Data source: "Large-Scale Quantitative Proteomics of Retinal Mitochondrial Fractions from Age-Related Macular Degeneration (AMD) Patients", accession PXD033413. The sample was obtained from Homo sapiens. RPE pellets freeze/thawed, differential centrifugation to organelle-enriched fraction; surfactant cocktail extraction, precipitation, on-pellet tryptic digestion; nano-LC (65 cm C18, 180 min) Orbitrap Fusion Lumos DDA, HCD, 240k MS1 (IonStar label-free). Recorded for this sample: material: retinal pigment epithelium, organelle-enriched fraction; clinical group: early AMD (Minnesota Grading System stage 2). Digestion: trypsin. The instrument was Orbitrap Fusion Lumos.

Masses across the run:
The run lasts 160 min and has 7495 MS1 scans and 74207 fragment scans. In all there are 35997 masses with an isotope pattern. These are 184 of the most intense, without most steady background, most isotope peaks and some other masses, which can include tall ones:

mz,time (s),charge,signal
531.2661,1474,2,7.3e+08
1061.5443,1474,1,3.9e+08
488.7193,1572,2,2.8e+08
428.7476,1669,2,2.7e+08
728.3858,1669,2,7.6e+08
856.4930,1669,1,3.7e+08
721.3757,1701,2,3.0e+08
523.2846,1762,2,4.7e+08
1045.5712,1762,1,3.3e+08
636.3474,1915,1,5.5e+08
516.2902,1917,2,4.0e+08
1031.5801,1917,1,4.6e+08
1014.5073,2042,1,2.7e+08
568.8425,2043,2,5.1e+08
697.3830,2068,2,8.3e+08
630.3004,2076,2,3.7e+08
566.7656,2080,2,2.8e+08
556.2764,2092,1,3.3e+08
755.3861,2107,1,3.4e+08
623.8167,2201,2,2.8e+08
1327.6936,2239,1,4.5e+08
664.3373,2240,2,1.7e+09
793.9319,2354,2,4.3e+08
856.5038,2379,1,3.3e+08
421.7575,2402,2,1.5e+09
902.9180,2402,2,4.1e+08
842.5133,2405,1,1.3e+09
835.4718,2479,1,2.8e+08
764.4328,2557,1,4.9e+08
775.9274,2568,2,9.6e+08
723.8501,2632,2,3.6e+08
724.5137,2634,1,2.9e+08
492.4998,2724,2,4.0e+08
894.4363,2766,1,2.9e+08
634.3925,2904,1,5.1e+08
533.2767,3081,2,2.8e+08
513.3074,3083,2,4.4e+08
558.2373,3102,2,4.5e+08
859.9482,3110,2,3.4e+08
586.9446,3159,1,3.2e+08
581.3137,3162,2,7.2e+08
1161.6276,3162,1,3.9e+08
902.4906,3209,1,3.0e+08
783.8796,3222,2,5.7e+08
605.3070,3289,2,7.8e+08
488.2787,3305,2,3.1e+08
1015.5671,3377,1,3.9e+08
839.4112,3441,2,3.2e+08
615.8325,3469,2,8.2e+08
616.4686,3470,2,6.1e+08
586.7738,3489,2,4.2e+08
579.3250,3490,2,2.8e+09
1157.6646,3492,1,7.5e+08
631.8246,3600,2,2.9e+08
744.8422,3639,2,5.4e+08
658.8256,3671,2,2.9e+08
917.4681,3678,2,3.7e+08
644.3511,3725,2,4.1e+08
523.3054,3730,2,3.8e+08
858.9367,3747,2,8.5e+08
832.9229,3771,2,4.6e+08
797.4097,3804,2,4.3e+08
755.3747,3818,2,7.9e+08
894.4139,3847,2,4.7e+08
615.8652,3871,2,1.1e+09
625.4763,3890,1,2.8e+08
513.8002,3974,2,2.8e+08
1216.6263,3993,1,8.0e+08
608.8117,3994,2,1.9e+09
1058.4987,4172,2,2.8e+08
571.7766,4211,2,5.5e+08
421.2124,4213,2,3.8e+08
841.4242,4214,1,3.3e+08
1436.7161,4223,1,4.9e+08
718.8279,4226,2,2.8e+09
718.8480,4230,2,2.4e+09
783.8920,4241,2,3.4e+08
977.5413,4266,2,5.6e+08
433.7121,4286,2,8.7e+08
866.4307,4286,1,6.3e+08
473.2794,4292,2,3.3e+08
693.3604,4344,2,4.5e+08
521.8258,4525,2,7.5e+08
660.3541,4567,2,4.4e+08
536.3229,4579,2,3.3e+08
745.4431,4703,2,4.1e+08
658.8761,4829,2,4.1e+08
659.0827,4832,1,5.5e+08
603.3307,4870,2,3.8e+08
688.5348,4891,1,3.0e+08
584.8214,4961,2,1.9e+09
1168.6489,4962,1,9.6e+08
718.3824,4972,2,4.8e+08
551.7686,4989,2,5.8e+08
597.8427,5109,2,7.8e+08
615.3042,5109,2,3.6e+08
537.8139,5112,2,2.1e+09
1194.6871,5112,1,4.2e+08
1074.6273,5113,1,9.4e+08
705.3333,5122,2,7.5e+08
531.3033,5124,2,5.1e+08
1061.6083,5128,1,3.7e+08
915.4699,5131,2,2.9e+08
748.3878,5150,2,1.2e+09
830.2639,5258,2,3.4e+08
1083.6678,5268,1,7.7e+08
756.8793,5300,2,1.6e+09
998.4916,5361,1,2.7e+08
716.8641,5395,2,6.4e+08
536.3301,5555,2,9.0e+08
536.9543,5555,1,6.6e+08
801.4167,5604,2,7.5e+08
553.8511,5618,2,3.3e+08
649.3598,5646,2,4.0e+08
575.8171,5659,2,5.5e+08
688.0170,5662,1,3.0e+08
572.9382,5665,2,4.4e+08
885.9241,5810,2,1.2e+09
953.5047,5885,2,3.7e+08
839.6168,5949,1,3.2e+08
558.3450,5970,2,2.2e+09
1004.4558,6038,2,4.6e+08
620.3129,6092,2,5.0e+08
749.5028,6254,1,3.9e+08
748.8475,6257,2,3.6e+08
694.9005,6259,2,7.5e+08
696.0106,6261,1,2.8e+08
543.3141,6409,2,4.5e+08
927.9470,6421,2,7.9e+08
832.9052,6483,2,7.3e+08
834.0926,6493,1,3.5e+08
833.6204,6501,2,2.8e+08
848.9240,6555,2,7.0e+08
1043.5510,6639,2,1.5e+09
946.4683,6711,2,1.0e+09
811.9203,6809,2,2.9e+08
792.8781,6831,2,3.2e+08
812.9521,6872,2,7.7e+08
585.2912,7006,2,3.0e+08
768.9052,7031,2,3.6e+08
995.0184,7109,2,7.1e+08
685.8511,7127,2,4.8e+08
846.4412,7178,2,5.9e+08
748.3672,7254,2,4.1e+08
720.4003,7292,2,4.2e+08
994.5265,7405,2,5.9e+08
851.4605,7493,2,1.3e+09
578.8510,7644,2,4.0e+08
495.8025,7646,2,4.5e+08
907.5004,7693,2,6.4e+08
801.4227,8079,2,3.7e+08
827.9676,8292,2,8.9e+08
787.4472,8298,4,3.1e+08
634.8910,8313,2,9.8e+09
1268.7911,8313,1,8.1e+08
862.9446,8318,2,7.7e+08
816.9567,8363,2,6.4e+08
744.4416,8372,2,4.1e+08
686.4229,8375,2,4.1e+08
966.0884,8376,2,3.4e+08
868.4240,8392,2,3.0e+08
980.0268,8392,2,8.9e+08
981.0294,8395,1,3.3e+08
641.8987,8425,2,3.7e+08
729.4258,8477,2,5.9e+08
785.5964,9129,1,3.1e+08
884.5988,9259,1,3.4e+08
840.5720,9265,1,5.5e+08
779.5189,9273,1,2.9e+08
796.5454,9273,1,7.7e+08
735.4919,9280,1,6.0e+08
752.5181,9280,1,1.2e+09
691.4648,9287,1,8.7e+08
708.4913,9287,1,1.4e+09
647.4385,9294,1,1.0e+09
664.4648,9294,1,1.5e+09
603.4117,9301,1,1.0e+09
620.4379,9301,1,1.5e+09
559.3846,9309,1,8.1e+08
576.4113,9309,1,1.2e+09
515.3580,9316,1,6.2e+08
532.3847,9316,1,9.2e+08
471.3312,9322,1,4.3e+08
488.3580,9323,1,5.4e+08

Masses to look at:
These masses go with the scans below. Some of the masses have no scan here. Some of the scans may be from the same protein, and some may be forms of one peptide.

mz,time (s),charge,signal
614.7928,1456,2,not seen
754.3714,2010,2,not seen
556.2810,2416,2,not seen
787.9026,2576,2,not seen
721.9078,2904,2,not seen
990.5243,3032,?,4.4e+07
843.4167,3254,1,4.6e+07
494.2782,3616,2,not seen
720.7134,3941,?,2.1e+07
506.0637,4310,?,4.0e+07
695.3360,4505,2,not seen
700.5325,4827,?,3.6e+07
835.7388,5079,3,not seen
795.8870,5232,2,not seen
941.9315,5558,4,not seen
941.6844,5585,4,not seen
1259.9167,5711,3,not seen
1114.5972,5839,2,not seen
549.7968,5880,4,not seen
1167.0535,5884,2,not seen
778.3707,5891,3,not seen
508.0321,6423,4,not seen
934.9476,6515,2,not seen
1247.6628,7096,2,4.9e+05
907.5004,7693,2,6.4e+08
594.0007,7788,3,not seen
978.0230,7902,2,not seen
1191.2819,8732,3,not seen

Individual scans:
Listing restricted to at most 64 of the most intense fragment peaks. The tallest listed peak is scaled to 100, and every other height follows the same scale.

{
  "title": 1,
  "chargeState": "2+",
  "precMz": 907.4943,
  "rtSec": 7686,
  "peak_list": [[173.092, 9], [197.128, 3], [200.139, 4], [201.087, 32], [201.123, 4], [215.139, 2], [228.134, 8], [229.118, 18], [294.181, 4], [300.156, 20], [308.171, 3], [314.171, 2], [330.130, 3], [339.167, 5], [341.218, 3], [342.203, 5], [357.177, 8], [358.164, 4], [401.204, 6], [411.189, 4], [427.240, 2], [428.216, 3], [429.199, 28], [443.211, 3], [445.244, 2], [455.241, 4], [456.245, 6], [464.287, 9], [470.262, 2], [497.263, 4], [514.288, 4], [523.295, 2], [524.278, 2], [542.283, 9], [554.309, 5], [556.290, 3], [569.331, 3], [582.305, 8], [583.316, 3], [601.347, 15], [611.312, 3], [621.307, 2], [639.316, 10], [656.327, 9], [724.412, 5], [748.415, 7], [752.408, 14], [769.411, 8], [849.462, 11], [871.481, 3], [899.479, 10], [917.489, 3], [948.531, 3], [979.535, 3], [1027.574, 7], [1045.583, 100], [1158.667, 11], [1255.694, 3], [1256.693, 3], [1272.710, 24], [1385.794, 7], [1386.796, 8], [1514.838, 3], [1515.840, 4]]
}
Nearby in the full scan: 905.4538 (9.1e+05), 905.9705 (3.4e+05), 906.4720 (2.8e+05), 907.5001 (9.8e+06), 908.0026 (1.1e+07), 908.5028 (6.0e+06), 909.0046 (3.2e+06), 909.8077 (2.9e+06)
Fragment matches: y2+ 294.18, y4+ 464.29, y5+ 601.35, y6+ 748.42, y7+ 849.46, y8+ 948.53, y9+ 1045.58, y9++ 523.30, y10+ 1158.67, y11+ 1272.71, y12+ 1385.79, y13+ 1514.84, b2+ 201.09, b3+ 300.16, b4+ 429.20, b5+ 542.28, b6+ 656.33, b7+ 769.41, y9-H2O+ 1027.57, y9-H2O++ 514.29, y11-NH3+ 1255.69, b4-H2O+ 411.19, a2+ 173.09, a4+ 401.20, internal PV 197.13, internal IN-CO 200.14, internal VT 201.12, internal IN 228.13, internal EV 229.12, internal HGL 308.17, internal EIN-H2O 339.17, internal INI 341.22, internal VEI 342.20, internal EIN 357.18, internal PVTF 445.24, internal FHGL 455.24, internal VEIN 456.25, internal EINI 470.26, internal PVTFH 582.31, y11-NH3+ isotope 1256.69, y12+ isotope 1386.80, y13+ isotope 1515.84
Call: AEVEINIPVTFHGLFK (99%)
Protein: Retinoid isomerohydrolase (RPE65, Q16518)

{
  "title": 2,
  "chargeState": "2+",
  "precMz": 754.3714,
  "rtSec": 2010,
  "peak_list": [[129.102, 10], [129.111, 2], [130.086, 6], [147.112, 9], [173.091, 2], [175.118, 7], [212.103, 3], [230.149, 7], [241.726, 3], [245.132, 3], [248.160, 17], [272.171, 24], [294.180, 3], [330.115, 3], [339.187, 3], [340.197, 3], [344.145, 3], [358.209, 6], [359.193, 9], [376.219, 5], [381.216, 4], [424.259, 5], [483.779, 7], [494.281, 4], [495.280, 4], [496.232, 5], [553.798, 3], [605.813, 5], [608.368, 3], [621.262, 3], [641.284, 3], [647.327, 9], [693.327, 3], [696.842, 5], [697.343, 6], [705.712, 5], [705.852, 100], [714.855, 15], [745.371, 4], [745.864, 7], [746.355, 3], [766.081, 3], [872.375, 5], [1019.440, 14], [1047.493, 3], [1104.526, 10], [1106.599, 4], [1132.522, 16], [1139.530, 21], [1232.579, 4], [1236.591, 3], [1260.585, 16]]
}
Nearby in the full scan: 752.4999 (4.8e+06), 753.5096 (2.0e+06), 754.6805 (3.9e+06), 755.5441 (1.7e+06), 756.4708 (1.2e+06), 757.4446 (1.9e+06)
Fragment matches: y1+ 147.11, y2+ 248.16, y3+ 376.22, y10++ 647.33, b3+ 344.15, b7+ 872.38, b8+ 1019.44, b9+ 1132.52, b10+ 1260.59, y1-H2O+ 129.10, y1-NH3+ 130.09, y2-H2O+ 230.15, y3-H2O+ 358.21, y3-NH3+ 359.19, a9+ 1104.53, prec-H2O++ 745.37, prec-NH3++ 745.86
Call: VDEERENFLQTK (99%)
Protein: Large ribosomal subunit protein uL1m (MRPL1, Q9BYD6)

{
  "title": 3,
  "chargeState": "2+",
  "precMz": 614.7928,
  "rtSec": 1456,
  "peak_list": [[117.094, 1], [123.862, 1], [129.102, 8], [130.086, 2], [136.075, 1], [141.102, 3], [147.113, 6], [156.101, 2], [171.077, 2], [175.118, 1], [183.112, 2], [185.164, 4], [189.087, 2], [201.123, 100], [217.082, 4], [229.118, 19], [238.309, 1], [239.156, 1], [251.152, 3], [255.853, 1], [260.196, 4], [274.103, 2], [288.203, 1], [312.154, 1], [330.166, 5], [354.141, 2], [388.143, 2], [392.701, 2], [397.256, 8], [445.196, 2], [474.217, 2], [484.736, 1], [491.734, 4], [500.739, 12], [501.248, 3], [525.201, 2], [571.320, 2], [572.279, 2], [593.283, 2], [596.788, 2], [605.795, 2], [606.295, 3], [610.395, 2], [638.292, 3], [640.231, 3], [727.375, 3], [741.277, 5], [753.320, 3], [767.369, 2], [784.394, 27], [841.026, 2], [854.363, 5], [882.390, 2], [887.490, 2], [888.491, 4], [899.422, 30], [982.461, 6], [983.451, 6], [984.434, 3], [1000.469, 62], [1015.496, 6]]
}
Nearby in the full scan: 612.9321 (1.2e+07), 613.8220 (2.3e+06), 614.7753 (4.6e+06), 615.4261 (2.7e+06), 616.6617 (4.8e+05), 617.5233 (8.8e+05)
Fragment matches: y1+ 147.11, y2+ 260.20, y3+ 397.26, y6+ 727.38, y7+ 784.39, y7++ 392.70, y8+ 899.42, y9+ 1000.47, y9++ 500.74, b2+ 229.12, b3+ 330.17, b4+ 445.20, y1-H2O+ 129.10, y1-NH3+ 130.09, y7-NH3+ 767.37, y8-NH3+ 882.39, y9-H2O+ 982.46, y9-NH3+ 983.45, y9-H2O++ 491.73, b3-H2O+ 312.15, a2+ 201.12, internal TD-CO 189.09, internal TD 217.08, internal HL 251.15, internal TDG 274.10, internal SEH 354.14, internal TDGN 388.14
Call: DITDGNSEHLK (99%)
Protein: Vesicular integral-membrane protein VIP36 (LMAN2, Q12907)

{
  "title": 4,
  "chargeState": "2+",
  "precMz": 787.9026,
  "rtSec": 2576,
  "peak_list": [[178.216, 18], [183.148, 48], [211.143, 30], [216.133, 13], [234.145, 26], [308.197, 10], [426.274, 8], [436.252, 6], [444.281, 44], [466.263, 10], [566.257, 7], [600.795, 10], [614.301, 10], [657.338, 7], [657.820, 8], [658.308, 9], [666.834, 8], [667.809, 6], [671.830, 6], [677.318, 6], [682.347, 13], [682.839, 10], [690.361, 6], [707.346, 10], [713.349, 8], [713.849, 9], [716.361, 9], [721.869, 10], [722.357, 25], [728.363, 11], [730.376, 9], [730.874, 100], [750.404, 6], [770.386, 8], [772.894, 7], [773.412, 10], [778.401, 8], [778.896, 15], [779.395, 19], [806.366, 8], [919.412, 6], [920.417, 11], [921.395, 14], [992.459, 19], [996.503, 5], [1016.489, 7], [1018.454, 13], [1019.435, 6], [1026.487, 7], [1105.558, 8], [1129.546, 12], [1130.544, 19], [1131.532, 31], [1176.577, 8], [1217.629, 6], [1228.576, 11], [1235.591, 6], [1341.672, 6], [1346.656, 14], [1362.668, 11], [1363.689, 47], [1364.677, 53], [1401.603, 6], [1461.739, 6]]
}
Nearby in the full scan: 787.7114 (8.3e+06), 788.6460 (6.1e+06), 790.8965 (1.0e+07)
Fragment matches: y2+ 234.15, y4+ 444.28, y9+ 1026.49, y12+ 1364.68, y12++ 682.84, y13+ 1461.74, b2+ 211.14, b3+ 308.20, b9+ 1016.49, b10+ 1131.53, b10++ 566.26, b11+ 1228.58, b12+ 1341.67, y2-H2O+ 216.13, y4-H2O+ 426.27, y12-H2O+ 1346.66, y13-H2O++ 722.36, a2+ 183.15, prec-H2O++ 778.90, prec-NH3++ 779.40, internal PPLQ 436.25, internal PLQAD[Cation:Al]K 677.32
Call: IPPLQADKEDPISK, carrying an aluminium ion in place of three protons (+23.958 Da) at an undetermined site (90%)
Protein: Retinoid isomerohydrolase (RPE65, Q16518)

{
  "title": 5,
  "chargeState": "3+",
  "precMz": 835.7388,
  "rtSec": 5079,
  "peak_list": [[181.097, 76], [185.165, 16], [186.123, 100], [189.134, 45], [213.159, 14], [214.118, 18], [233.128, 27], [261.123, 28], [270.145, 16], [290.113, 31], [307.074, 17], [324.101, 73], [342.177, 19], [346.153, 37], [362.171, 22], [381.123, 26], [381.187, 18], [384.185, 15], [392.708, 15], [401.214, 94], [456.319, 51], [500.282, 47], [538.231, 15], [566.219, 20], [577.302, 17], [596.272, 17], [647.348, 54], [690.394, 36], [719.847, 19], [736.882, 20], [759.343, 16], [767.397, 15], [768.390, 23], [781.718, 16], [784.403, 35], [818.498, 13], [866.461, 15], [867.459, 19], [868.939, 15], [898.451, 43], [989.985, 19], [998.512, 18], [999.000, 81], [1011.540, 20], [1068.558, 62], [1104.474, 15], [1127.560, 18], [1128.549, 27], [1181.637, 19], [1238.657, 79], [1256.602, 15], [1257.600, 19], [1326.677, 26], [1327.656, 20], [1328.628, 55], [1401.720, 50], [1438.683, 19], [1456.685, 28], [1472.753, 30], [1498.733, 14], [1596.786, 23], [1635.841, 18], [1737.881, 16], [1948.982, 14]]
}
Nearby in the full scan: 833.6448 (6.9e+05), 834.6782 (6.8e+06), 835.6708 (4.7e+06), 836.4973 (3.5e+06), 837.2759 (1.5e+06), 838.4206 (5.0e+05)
Fragment matches: y1+ 189.13, y3+ 401.21, y4+ 500.28, y5+ 647.35, y6+ 784.40, y6++ 392.71, y7+ 898.45, y8+ 1011.54, y9+ 1068.56, y10+ 1181.64, y11+ 1238.66, y12+ 1401.72, y13+ 1472.75, y13++ 736.88, y14+ 1635.84, y15++ 868.94, y17++ 999.00, b2+ 324.10, b3+ 381.12, b9+ 1104.47, y3-NH3+ 384.19, y17-H2O++ 989.99, internal GK 186.12, internal PY-CO 233.13, internal PY 261.12, internal C[Carbamidomethyl]GK 346.15, internal PYT 362.17, internal PYTYA 596.27
Call: YC[Carbamidomethyl]GKPYTYAYGLGLNHFVPDR[Methyl] (90%)
Protein: Retinoid isomerohydrolase (RPE65, Q16518)

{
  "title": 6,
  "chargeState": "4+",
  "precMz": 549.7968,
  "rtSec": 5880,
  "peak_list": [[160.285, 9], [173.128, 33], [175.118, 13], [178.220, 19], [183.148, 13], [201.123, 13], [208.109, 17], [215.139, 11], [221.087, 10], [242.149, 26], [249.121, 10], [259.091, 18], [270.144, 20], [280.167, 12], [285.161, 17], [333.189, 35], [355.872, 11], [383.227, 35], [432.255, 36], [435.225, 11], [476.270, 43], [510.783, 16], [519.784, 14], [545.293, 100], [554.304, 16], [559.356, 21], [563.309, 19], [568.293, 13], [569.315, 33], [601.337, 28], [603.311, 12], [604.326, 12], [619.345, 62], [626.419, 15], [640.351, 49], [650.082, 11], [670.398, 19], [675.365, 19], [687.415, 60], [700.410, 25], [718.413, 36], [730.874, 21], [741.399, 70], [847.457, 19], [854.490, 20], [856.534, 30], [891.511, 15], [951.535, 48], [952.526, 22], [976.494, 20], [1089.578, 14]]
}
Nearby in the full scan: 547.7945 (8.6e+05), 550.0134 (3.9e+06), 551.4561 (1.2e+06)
Fragment matches: y1+ 175.12, y3+ 333.19, y4+ 432.26, y5+ 569.32, y5++ 285.16, y6+ 640.35, y7+ 741.40, y8+ 854.49, y9+ 951.54, y9++ 476.27, y10++ 510.78, y11++ 554.30, y13++ 675.37, y17+++ 603.31, b5+ 619.35, b6+ 718.41, b7+ 847.46, b8+ 976.49, b9+ 1089.58, b9++ 545.29, y14-H2O++ 730.87, b5-H2O+ 601.34, b6-H2O+ 700.41, internal TV-CO 173.13, internal TV 201.12, internal LT 215.14, internal EE 259.09, internal LSS[Dehydrated] 270.14, internal S[Dehydrated]PL 280.17, internal PLTA 383.23
Call: KLFETVEELSS[Dehydrated]PLTAHVTGR (60%) / KLFETVEELS[Dehydrated]SPLTAHVTGR (25%)
Positional isomers that this scan does not fully resolve.
Protein: Retinoid isomerohydrolase (RPE65, Q16518)

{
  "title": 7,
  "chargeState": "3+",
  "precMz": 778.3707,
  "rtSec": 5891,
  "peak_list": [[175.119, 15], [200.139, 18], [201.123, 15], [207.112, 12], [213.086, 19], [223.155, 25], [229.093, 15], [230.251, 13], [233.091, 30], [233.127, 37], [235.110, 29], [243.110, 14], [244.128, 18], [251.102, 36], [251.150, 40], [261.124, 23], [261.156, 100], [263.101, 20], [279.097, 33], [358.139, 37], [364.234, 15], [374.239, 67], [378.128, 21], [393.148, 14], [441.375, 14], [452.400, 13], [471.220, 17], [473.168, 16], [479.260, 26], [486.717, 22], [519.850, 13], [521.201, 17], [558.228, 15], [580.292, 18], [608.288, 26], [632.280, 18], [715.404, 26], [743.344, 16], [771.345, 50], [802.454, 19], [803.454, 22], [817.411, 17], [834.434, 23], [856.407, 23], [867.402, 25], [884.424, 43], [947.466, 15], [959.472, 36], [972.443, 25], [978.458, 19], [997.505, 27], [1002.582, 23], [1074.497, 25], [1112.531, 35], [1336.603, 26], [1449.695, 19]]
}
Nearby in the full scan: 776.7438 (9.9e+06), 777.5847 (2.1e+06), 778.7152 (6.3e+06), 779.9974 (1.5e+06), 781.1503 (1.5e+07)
Fragment matches: y2+ 261.16, y3+ 374.24, y6+ 715.40, y8+ 959.47, y9+ 1074.50, y11+ 1336.60, y12+ 1449.70, b2+ 279.10, b3+ 393.15, b4+ 521.20, b6+ 771.35, b7+ 884.42, b8+ 997.51, b9+ 1112.53, y2-NH3+ 244.13, b7-NH3+ 867.40, a2+ 251.10, a6+ 743.34, internal IH-CO 223.16, internal NN 229.09, internal NQ 243.11, internal IH 251.15, internal DF 263.10, internal IHI 364.23, internal DFD 378.13, internal DNQI 471.22, internal HIID 479.26
Call: YDNQIHIIDFDDENNIINK (99%)
Protein: EARP and GARP complex-interacting protein 1 (EIPR1, Q53HC9)

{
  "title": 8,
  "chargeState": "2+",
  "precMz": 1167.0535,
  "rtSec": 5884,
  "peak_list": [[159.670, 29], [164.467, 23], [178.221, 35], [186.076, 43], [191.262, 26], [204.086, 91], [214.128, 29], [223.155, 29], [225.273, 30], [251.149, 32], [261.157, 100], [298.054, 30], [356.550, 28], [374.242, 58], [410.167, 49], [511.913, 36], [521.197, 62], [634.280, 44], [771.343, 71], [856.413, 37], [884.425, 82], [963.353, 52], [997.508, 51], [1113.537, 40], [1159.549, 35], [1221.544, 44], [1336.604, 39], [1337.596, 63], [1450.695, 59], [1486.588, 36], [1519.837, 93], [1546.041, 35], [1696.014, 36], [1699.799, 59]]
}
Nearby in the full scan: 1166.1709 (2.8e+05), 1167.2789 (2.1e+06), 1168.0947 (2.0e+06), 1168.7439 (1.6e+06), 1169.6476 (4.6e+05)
Same neutral mass as scan 7, at another charge and at about the same time. The peaks in common include that scan's b4+, b6+, b7+, b8+, y2+, y3+ and y11+.
Fragment matches: y2+ 261.16, y3+ 374.24, y11+ 1336.60, y14+ 1699.80, b4+ 521.20, b5+ 634.28, b6+ 771.34, b7+ 884.43, b8+ 997.51, y11+ isotope 1337.60
Call: YDNQIHIIDFDDENNIINK (90%)
Protein: EARP and GARP complex-interacting protein 1 (EIPR1, Q53HC9)

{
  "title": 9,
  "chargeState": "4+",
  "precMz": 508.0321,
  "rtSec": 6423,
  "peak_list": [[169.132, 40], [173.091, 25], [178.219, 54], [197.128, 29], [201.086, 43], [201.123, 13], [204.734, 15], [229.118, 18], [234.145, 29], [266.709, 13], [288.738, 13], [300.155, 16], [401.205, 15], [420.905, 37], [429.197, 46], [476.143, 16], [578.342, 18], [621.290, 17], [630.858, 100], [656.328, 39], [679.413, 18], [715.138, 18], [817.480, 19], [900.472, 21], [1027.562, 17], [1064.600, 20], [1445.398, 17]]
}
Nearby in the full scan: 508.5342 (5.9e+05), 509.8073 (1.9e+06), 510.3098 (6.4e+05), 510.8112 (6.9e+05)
Compared with scan 1, the neutral mass is about 215.13 Da heavier. The peaks in common include scan 1's b2+, b3+, b4+ and b6+. Moved by the same mass, divided by the ion's charge: that scan's y4+ to 679.41 (y6+ here), y9++ to 630.86 (y11++ here).
Fragment matches: y2+ 234.15, y6+ 679.41, y11++ 630.86, y11+++ 420.91, b2+ 201.09, b3+ 300.16, b4+ 429.20, b6+ 656.33, a2+ 173.09, a4+ 401.21, internal PV-CO 169.13, internal PV 197.13, internal VT 201.12, internal EV 229.12
Call: AEVEINIPVTFHGLFKKS (90%)
Protein: Retinoid isomerohydrolase (RPE65, Q16518)

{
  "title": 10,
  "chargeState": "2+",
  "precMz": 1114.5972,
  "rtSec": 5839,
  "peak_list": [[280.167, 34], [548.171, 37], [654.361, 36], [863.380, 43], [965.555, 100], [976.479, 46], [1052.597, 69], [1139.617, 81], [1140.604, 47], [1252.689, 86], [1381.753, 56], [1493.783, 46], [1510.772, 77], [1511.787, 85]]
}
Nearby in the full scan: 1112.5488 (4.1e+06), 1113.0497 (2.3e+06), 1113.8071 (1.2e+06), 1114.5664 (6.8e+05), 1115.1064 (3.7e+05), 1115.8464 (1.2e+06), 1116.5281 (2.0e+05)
Fragment matches: y6+ 654.36, y9+ 965.56, y10+ 1052.60, y11+ 1139.62, y12+ 1252.69, y13+ 1381.75, y14+ 1510.77, b8+ 976.48, y14-NH3+ 1493.78, y14+ isotope 1511.79
Call: KLFETVEELSSPLTAHVTGR[Methyl] (35%) / none of these (65%)
Protein: Retinoid isomerohydrolase (RPE65, Q16518), if the peptide is right

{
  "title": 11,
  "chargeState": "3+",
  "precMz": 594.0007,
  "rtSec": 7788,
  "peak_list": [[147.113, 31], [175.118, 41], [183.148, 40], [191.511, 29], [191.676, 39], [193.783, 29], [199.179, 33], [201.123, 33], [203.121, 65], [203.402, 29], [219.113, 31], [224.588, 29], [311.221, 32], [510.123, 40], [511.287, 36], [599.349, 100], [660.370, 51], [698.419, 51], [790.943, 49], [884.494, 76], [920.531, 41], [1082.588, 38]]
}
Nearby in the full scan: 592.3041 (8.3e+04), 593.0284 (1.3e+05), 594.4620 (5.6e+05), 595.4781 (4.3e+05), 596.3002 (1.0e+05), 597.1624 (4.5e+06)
Fragment matches: y1+ 175.12, y5+ 599.35, y6+ 698.42, y7+ 884.49, y8++ 511.29, y11++ 660.37, b2+ 201.12, b9+ 1082.59
Call: VTFLGLQHWVPE[Methyl]LAR (85%) / none of these (15%)
Protein: Lactadherin (MFGE8, Q08431)

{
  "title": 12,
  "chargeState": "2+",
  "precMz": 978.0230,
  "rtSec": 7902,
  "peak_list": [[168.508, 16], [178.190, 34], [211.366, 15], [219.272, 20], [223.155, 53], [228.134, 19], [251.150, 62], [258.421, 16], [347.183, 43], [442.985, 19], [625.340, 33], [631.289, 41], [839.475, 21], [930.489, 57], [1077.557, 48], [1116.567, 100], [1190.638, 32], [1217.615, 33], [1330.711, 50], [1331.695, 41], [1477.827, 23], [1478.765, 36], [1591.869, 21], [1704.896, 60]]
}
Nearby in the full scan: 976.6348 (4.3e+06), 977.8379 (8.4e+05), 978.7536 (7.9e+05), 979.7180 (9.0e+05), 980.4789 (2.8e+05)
Fragment matches: y10+ 1116.57, y11+ 1217.62, y12+ 1330.71, y15+ 1704.90, b2+ 251.15, b5+ 625.34, b7+ 839.48, b3-H2O+ 347.18, a2+ 223.16, internal LN 228.13
Call: HLNLFLTPGLLEAETMR (90%)
Protein: Inositol 1,4,5-trisphosphate-gated calcium channel ITPR2 (ITPR2, Q14571)

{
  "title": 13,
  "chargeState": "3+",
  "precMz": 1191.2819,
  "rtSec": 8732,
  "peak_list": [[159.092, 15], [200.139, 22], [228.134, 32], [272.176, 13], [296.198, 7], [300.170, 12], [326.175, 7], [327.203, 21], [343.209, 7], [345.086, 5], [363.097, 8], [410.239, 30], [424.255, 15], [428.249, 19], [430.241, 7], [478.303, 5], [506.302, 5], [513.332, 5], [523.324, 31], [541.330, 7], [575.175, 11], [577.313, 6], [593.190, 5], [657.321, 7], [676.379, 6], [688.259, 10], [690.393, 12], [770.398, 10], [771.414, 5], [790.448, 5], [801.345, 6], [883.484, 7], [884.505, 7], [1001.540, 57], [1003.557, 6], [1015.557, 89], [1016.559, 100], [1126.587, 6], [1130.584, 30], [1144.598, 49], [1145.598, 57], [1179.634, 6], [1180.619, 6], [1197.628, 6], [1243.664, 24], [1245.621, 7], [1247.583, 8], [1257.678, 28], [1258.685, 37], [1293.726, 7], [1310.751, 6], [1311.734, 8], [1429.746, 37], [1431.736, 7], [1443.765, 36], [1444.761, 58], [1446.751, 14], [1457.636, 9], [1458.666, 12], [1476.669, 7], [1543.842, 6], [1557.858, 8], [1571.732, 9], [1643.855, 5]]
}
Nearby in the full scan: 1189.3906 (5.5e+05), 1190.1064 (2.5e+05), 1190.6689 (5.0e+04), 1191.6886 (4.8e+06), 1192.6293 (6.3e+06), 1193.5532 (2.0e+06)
Fragment matches: y3+ 343.21, y4+ 430.24, y5+ 577.31, y6+ 690.39, y9+ 1015.56, y10+ 1144.60, y11+ 1257.68, y12+ 1443.77, b2+ 228.13, b3+ 327.20, b4+ 428.25, b5+ 541.33, y10-H2O+ 1126.59, b4-H2O+ 410.24, b5-H2O+ 523.32, b12-H2O+ 1179.63, b12-NH3+ 1180.62, a2+ 200.14, internal IW-CO 272.18, internal IW 300.17, internal C[Carbamidomethyl]SD-H2O 345.09, internal C[Carbamidomethyl]SD 363.10, imm W 159.09, y9+ isotope 1016.56, y10+ isotope 1145.60, y11+ isotope 1258.69, y12+ isotope 1444.76
Call: NLVTLPNTTATAILC[Carbamidomethyl]SDETIWLEPEVLFSGPR[Methyl] (35%) / none of these (65%)
Protein: Retinoid isomerohydrolase (RPE65, Q16518), if the peptide is right

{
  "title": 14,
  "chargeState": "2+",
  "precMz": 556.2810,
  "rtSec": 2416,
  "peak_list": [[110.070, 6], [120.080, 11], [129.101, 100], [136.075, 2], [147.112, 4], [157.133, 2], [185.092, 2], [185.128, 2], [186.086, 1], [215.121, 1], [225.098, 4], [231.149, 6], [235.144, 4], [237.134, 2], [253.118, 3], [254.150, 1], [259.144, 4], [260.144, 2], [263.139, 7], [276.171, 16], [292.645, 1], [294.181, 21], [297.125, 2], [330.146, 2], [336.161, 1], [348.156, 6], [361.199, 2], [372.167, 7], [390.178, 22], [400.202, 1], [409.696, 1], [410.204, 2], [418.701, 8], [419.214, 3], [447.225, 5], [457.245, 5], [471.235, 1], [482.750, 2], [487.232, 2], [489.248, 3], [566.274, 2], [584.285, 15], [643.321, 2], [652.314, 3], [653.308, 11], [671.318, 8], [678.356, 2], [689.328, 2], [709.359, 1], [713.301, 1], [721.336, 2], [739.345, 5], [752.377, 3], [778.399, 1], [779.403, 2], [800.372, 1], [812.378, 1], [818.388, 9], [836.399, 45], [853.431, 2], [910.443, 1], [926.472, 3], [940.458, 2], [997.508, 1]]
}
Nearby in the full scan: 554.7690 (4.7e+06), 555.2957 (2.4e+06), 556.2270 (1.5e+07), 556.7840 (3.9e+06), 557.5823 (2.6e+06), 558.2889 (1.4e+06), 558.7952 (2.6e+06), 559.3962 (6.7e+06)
Fragment matches: y2+ 253.12, y3+ 390.18, y4+ 489.25, y5+ 652.31, y6+ 739.35, y7+ 836.40, y7++ 418.70, y8++ 482.75, b2+ 276.17, y3-H2O+ 372.17, y4-H2O+ 471.24, y6-H2O+ 721.34, y7-H2O+ 818.39, y7-H2O++ 409.70, b2-NH3+ 259.14, internal PSY-H2O 330.15, internal PSY 348.16, internal YVH 400.20, internal PSYV 447.23, internal SYVH 487.23, internal PSYVH 584.29, internal PSYVHS 671.32, imm H 110.07, imm F 120.08, imm Y 136.08
Call: FKPSYVHSF (99%)
Protein: Retinoid isomerohydrolase (RPE65, Q16518)

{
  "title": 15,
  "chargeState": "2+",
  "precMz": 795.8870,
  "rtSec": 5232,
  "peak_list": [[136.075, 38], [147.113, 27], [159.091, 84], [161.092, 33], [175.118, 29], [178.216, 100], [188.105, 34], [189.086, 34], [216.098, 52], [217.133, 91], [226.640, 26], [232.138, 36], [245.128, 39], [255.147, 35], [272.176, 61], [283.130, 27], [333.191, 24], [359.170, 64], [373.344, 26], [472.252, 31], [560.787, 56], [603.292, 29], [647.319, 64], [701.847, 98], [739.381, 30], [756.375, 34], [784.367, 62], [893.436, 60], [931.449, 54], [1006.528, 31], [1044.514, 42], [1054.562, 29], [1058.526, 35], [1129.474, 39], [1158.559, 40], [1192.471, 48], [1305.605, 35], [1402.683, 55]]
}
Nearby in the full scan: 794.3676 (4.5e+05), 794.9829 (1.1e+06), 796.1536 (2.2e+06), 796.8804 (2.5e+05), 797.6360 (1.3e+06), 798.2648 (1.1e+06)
Fragment matches: y2+ 283.13, y5+ 647.32, y6+ 784.37, y7+ 931.45, y8+ 1044.51, y9+ 1158.56, y11+ 1402.68, y11++ 701.85, b2+ 189.09, a2+ 161.09, internal PFN 359.17, internal PFNL 472.25, internal PFNLFH 756.38, imm Y 136.08
Call: TSPFNLFHHINTY (99%)
Protein: Retinoid isomerohydrolase (RPE65, Q16518)

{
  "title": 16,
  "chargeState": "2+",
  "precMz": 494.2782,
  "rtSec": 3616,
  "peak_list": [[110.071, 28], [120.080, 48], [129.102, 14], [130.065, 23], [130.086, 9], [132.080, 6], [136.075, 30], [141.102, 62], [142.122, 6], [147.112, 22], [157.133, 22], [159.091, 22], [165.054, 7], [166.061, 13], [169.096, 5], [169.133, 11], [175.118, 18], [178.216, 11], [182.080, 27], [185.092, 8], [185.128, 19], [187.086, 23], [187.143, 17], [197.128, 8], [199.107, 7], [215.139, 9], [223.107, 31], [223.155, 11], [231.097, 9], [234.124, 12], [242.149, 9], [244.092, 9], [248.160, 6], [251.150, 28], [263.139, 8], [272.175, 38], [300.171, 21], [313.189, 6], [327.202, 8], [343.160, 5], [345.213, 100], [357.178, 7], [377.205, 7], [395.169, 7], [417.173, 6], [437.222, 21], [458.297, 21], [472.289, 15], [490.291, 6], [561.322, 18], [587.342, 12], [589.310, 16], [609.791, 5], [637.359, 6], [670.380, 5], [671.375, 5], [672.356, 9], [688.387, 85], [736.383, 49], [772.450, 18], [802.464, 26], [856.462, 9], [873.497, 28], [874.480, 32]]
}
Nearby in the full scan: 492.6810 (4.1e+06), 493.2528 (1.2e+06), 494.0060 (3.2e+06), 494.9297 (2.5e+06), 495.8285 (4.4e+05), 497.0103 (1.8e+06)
Fragment matches: y1+ 147.11, y2+ 248.16, y3+ 345.21, y4+ 458.30, y5+ 587.34, y6+ 688.39, b2+ 300.17, y1-H2O+ 129.10, y1-NH3+ 130.09, y3-H2O+ 327.20, y6-H2O+ 670.38, y7-H2O+ 856.46, a2+ 272.18, imm W 159.09
Call: LWTEIPTK (99%)
Protein: Inositol 1,4,5-trisphosphate-gated calcium channel ITPR2 (ITPR2, Q14571)

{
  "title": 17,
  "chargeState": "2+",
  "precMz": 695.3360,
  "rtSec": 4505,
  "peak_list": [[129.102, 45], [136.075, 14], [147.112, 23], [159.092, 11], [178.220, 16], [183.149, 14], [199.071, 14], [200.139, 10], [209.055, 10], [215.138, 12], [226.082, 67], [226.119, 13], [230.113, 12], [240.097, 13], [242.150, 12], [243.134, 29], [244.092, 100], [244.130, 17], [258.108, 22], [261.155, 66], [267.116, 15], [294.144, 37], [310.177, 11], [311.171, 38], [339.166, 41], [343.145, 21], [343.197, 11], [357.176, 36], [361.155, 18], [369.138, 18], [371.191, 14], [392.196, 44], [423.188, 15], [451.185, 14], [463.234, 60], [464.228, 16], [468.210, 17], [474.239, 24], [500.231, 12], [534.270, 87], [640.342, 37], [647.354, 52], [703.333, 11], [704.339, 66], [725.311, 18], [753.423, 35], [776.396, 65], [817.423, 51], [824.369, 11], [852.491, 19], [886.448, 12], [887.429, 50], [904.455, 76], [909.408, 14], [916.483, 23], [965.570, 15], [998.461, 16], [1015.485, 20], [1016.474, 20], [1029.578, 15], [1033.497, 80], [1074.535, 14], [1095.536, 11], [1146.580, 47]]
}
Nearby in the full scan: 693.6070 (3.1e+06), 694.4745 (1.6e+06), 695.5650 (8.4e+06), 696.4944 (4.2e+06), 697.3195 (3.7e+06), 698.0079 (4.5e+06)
Fragment matches: y1+ 147.11, y2+ 261.16, y3+ 392.20, y4+ 463.23, y5+ 534.27, y6+ 647.35, y7+ 776.40, y8+ 904.46, y9+ 1033.50, y10+ 1146.58, b2+ 244.09, b3+ 357.18, y1-H2O+ 129.10, y2-NH3+ 244.13, y8-H2O+ 886.45, y8-NH3+ 887.43, y9-H2O+ 1015.49, y9-NH3+ 1016.47, b2-H2O+ 226.08, b3-H2O+ 339.17, b4-H2O+ 468.21, b6-H2O+ 725.31, internal LE-CO 215.14, internal EQ-CO 230.11, internal EQ-H2O 240.10, internal LE 243.13, internal EQ 258.11, internal LEQ 371.19, internal LEQE 500.23
Call: ENLEQEIAAMNK (99%)
Protein: Mitofusin-2 (MFN2, O95140)

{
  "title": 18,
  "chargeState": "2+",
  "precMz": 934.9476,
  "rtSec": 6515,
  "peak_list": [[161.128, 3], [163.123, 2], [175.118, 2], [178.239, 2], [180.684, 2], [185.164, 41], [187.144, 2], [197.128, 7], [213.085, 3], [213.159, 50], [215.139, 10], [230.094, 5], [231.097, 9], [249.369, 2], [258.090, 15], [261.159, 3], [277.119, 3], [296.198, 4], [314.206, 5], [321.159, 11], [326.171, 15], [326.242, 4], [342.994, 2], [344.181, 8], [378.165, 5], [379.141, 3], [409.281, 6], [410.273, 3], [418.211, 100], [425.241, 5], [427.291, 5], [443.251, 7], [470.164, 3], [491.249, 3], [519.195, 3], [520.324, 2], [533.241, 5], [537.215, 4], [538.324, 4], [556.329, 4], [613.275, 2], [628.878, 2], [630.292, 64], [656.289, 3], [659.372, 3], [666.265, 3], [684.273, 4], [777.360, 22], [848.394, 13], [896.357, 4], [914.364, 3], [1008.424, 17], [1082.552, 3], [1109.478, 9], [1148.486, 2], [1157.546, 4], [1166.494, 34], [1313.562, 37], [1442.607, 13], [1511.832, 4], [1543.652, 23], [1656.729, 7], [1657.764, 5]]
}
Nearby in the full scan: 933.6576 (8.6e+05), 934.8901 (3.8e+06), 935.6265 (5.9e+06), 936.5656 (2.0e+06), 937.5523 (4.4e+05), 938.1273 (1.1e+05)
Fragment matches: y2+ 321.16, y3+ 418.21, y4+ 533.24, y5+ 630.29, y6+ 777.36, y7+ 848.39, y8+ 1008.42, y9+ 1109.48, y10+ 1166.49, y11+ 1313.56, y12+ 1442.61, y13+ 1543.65, y14+ 1656.73, b2+ 213.16, b3+ 326.24, b4+ 427.29, b5+ 556.33, y10-H2O+ 1148.49, b4-H2O+ 409.28, b5-H2O+ 538.32, a2+ 185.16, internal IT-CO 187.14, internal IT-H2O 197.13, internal PD 213.09, internal IT 215.14, internal TE 231.10, internal EF 277.12, internal VIT-H2O 296.20, internal VIT 314.21, internal ITE-H2O 326.17, internal ITE 344.18, internal TEF 378.17, internal C[Carbamidomethyl]AF 379.14, internal VITE 443.25, internal ITEF 491.25
Call: IVITEFGTC[Carbamidomethyl]AFPDPC[Propionamide]K (75%) / none of these (25%)
Protein: Retinoid isomerohydrolase (RPE65, Q16518), if the peptide is right

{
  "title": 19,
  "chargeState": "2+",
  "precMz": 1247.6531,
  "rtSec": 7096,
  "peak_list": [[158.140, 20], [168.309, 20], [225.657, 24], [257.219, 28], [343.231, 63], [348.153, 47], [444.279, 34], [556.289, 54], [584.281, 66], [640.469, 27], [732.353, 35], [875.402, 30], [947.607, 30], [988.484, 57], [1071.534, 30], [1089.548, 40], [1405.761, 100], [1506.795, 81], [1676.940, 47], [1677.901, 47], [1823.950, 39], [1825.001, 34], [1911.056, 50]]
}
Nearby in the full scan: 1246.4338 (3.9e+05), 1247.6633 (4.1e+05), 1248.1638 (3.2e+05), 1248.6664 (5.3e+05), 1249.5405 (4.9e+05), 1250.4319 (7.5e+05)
Fragment matches: y3+ 343.23, y4+ 444.28, y12+ 1405.76, y13+ 1506.80, y15+ 1676.94, y17+ 1911.06, b3+ 348.15, b5+ 584.28, b8+ 875.40, b9+ 988.48, b10+ 1089.55, b13++ 732.35, y5-NH3+ 556.29, b10-H2O+ 1071.53
Call: PSYVHSFGLTPNYIVFVETPVK (90%)
Protein: Retinoid isomerohydrolase (RPE65, Q16518)

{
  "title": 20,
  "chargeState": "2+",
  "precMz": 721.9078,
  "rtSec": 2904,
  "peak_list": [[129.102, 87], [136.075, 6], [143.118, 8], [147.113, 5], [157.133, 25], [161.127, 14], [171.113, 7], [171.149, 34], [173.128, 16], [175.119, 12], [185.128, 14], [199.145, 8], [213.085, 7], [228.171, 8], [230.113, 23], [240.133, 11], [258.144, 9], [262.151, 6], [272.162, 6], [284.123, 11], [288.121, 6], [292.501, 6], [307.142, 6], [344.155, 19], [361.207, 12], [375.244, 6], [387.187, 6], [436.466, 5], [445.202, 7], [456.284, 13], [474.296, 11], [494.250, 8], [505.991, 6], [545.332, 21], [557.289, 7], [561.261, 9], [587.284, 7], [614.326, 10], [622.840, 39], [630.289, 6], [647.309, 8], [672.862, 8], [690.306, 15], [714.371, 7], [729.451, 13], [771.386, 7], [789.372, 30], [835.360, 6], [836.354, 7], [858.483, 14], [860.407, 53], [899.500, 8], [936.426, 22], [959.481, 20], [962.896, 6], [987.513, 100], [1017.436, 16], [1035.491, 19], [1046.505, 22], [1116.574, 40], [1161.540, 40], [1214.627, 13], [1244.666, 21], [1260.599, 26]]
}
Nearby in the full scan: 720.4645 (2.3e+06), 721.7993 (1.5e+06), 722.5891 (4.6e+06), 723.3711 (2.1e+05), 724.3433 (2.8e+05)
Fragment matches: y1+ 147.11, y3+ 361.21, y4+ 474.30, y5+ 545.33, y7+ 729.45, y8+ 858.48, y10+ 1116.57, y11+ 1244.67, y11++ 622.84, b2+ 199.15, b4+ 456.28, b6+ 714.37, y1-H2O+ 129.10, y2-H2O+ 272.16, y11-NH3++ 614.33, a2+ 171.15, internal KEE 387.19
Call: VVKEEEAIALAE[Methyl]K (85%) / none of these (15%)
Protein: Ras-related protein Rab-27A (RAB27A, P51159)

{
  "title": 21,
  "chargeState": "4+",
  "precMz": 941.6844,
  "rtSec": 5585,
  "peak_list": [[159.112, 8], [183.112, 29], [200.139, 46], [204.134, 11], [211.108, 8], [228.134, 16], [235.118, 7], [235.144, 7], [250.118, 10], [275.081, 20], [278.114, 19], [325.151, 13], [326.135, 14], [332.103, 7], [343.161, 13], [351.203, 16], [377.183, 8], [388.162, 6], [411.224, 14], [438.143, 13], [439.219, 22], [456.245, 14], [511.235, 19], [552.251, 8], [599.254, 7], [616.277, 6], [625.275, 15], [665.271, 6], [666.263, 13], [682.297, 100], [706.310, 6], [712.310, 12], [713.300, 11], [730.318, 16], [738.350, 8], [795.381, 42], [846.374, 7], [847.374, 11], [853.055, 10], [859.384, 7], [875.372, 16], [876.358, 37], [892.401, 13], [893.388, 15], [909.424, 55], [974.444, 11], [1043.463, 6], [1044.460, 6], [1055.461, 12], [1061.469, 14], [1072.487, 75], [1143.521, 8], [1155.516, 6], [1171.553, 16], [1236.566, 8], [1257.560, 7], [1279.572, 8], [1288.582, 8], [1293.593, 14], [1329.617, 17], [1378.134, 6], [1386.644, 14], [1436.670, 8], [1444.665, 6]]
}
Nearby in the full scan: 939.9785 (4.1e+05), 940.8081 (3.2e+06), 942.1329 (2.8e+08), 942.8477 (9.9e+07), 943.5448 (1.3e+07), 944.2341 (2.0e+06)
Fragment matches: y2+ 204.13, y3+ 351.20, y4+ 511.24, y5+ 625.28, y6+ 682.30, y7+ 795.38, y8+ 909.42, y9+ 1072.49, y10+ 1171.55, y12+ 1329.62, y13+ 1444.67, y23++ 1236.57, y24++ 1293.59, y26++ 1386.64, b2+ 228.13, b3+ 343.16, b4+ 456.25, b5+ 616.28, b6+ 730.32, b7+ 893.39, y6-NH3+ 665.27, y8-NH3+ 892.40, y9-NH3+ 1055.46, y26-NH3++ 1378.13, b2-NH3+ 211.11, b3-H2O+ 325.15, b3-NH3+ 326.14, b4-NH3+ 439.22, b5-NH3+ 599.25, b6-H2O+ 712.31, b7-H2O+ 875.37, b7-NH3+ 876.36, b8-H2O+ 974.44, b9-H2O+ 1061.47, b24-NH3++ 1288.58, a2+ 200.14, internal HP 235.12, internal NY-CO 250.12, internal C[Carbamidomethyl]N 275.08, internal NY 278.11, internal GNC[Carbamidomethyl] 332.10, internal NYV 377.18, internal LC[Carbamidomethyl]N 388.16, internal C[Carbamidomethyl]NY 438.14
Call: QVDLC[Carbamidomethyl]NYVSVNGATAHPHIENDGTVYNIGNC[Carbamidomethyl]FGK (99%)
Protein: Retinoid isomerohydrolase (RPE65, Q16518)

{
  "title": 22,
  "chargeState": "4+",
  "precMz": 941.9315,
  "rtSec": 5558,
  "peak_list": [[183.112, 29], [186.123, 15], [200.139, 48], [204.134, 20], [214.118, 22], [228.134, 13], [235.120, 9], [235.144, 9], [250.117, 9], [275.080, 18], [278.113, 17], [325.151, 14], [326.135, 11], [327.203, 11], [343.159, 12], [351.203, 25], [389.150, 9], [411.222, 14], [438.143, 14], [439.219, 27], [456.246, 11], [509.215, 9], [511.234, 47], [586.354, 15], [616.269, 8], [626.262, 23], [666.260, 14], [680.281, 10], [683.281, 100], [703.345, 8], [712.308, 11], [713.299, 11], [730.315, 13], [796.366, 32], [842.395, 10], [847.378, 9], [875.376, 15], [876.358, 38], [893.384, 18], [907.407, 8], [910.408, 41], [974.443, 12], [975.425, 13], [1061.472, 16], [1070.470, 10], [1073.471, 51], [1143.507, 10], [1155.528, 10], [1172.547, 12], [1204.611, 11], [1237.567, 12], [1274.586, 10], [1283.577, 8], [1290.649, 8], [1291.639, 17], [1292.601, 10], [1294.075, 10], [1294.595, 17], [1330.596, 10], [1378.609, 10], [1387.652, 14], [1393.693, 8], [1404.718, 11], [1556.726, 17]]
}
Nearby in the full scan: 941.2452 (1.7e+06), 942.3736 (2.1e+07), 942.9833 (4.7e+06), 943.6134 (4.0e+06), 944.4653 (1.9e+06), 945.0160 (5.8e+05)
Compared with scan 21, this peptide measures about 0.99 Da heavier. Shared peaks include that scan's b3+, b4+, b5+, b6+, b7+, y2+, y3+ and y4+. Moved by the same mass: scan 21's y5+ to 626.26, y6+ to 683.28, y7+ to 796.37, y8+ to 910.41, y9+ to 1073.47.
Fragment matches: y2+ 204.13, y3+ 351.20, y4+ 511.23, y5+ 626.26, y6+ 683.28, y7+ 796.37, y8+ 910.41, y9+ 1073.47, y10+ 1172.55, y12+ 1330.60, y24++ 1294.08, b2+ 228.13, b3+ 343.16, b4+ 456.25, b5+ 616.27, b6+ 730.32, b7+ 893.38, b11+ 1292.60, y2-H2O+ 186.12, y6-NH3+ 666.26, y10-NH3+ 1155.53, y26-NH3++ 1378.61, b3-H2O+ 325.15, b3-NH3+ 326.14, b4-NH3+ 439.22, b6-H2O+ 712.31, b6-NH3+ 713.30, b7-H2O+ 875.38, b7-NH3+ 876.36, b8-H2O+ 974.44, b8-NH3+ 975.43, b9-H2O+ 1061.47, b11-H2O+ 1274.59, b23-H2O++ 1237.57, a2+ 200.14, internal VN 214.12, internal HP 235.12, internal NY-CO 250.12, internal C[Carbamidomethyl]N 275.08, internal NY 278.11, internal DLC[Carbamidomethyl] 389.15, internal C[Carbamidomethyl]NY 438.14
Call: QVDLC[Carbamidomethyl]NYVSVNGATAHPHIENDGTVYNIGN[Deamidated]C[Carbamidomethyl]FGK (99%)
Protein: Retinoid isomerohydrolase (RPE65, Q16518)

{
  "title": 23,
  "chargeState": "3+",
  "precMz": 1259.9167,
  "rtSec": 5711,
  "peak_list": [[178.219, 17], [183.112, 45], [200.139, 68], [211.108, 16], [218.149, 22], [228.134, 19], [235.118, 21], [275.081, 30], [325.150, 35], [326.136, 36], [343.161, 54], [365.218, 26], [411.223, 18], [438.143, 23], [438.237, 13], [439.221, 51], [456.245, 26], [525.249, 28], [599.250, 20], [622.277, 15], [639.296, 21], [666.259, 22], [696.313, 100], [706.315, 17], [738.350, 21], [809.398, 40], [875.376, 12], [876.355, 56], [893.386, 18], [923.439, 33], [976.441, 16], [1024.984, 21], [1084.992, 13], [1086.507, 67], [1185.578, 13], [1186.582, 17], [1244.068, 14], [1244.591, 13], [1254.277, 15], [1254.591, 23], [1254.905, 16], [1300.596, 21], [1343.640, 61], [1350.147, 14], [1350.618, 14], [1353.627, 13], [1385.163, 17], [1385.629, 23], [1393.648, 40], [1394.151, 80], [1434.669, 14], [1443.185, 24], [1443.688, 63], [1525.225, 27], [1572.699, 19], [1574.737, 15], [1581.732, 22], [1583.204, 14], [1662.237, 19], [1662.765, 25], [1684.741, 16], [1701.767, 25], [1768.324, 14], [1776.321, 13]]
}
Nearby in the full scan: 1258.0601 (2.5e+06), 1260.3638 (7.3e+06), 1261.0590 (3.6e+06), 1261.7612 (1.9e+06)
Compared with scan 21, the neutral mass is about 14.02 Da heavier. The peaks in common include scan 21's b2+, b3+, b4+ and b7+. Moved by the same mass: that scan's y4+ to 525.25, y5+ to 639.30, y6+ to 696.31, y7+ to 809.40, y8+ to 923.44.
Fragment matches: y4+ 525.25, y5+ 639.30, y6+ 696.31, y7+ 809.40, y8+ 923.44, y9+ 1086.51, y10+ 1185.58, y12+ 1343.64, y14+ 1572.70, y15+ 1701.77, y17++ 976.44, y18++ 1024.98, y24++ 1300.60, y25++ 1350.15, y26++ 1393.65, y27++ 1443.19, y29++ 1581.73, b2+ 228.13, b3+ 343.16, b4+ 456.25, b7+ 893.39, y5-NH3+ 622.28, y15-NH3+ 1684.74, y19-NH3++ 1084.99, y26-NH3++ 1385.16, y27-NH3++ 1434.67, b2-NH3+ 211.11, b3-H2O+ 325.15, b3-NH3+ 326.14, b4-H2O+ 438.24, b4-NH3+ 439.22, b5-NH3+ 599.25, b7-H2O+ 875.38, b7-NH3+ 876.36, b15-H2O+ 1574.74, a2+ 200.14, internal HP 235.12, internal C[Carbamidomethyl]N 275.08, internal C[Carbamidomethyl]NY 438.14, internal PHIEND 706.32, y10+ isotope 1186.58, y26++ isotope 1394.15, y27++ isotope 1443.69
Call: QVDLC[Carbamidomethyl]NYVSVNGATAHPHIENDGTVYNIGNC[Propionamide]FGK (70%) / none of these (30%)
Protein: Retinoid isomerohydrolase (RPE65, Q16518), if the peptide is right

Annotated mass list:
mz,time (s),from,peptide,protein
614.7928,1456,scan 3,DITDGNSEHLK,LMAN2
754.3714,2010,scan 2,VDEERENFLQTK,MRPL1
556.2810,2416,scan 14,FKPSYVHSF,RPE65
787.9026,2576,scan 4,IPPLQADKEDPISK + an aluminium ion in place of three protons (+23.958 Da) (site open),RPE65
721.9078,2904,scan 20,VVKEEEAIALAE[Methyl]K,RAB27A
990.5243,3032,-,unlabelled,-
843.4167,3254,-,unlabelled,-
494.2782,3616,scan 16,LWTEIPTK,ITPR2
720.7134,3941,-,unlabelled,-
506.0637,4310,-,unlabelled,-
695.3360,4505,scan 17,ENLEQEIAAMNK,MFN2
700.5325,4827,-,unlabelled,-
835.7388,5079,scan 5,YC[Carbamidomethyl]GKPYTYAYGLGLNHFVPDR[Methyl],RPE65
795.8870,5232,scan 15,TSPFNLFHHINTY,RPE65
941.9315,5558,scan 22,QVDLC[Carbamidomethyl]NYVSVNGATAHPHIENDGTVYNIGN[Deamidated]C[Carbamidomethyl]FGK,RPE65
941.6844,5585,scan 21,QVDLC[Carbamidomethyl]NYVSVNGATAHPHIENDGTVYNIGNC[Carbamidomethyl]FGK,RPE65
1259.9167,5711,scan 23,QVDLC[Carbamidomethyl]NYVSVNGATAHPHIENDGTVYNIGNC[Propionamide]FGK (uncertain),"RPE65, if the peptide is right"
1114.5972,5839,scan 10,KLFETVEELSSPLTAHVTGR[Methyl] (only a guess),"RPE65, if the peptide is right"
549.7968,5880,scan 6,KLFETVEELSS[Dehydrated]PLTAHVTGR (site uncertain),RPE65
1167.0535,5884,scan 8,YDNQIHIIDFDDENNIINK,EIPR1
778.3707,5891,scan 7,YDNQIHIIDFDDENNIINK,EIPR1
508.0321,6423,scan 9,AEVEINIPVTFHGLFKKS,RPE65
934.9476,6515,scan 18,IVITEFGTC[Carbamidomethyl]AFPDPC[Propionamide]K (uncertain),"RPE65, if the peptide is right"
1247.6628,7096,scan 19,PSYVHSFGLTPNYIVFVETPVK,RPE65
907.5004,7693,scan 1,AEVEINIPVTFHGLFK,RPE65
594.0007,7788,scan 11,VTFLGLQHWVPE[Methyl]LAR,MFGE8
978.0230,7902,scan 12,HLNLFLTPGLLEAETMR,ITPR2
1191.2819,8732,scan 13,NLVTLPNTTATAILC[Carbamidomethyl]SDETIWLEPEVLFSGPR[Methyl] (only a guess),"RPE65, if the peptide is right"

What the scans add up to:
- Scans 1, 4, 5, 6, 9, 14, 15, 19, 21 and 22: 9 peptides of Retinoid isomerohydrolase (RPE65, Q16518). These scans cover residues 14-33, 165-198, 209-222, 235-258, 306-318, 426-446 and 516-533 of its 533 residues. Scans 10, 13, 18 and 23 may belong here too.
- Scans 12 and 16: 2 peptides of Inositol 1,4,5-trisphosphate-gated calcium channel ITPR2 (ITPR2, Q14571). These scans cover residues 803-810 and 1259-1275 of its 2701 residues.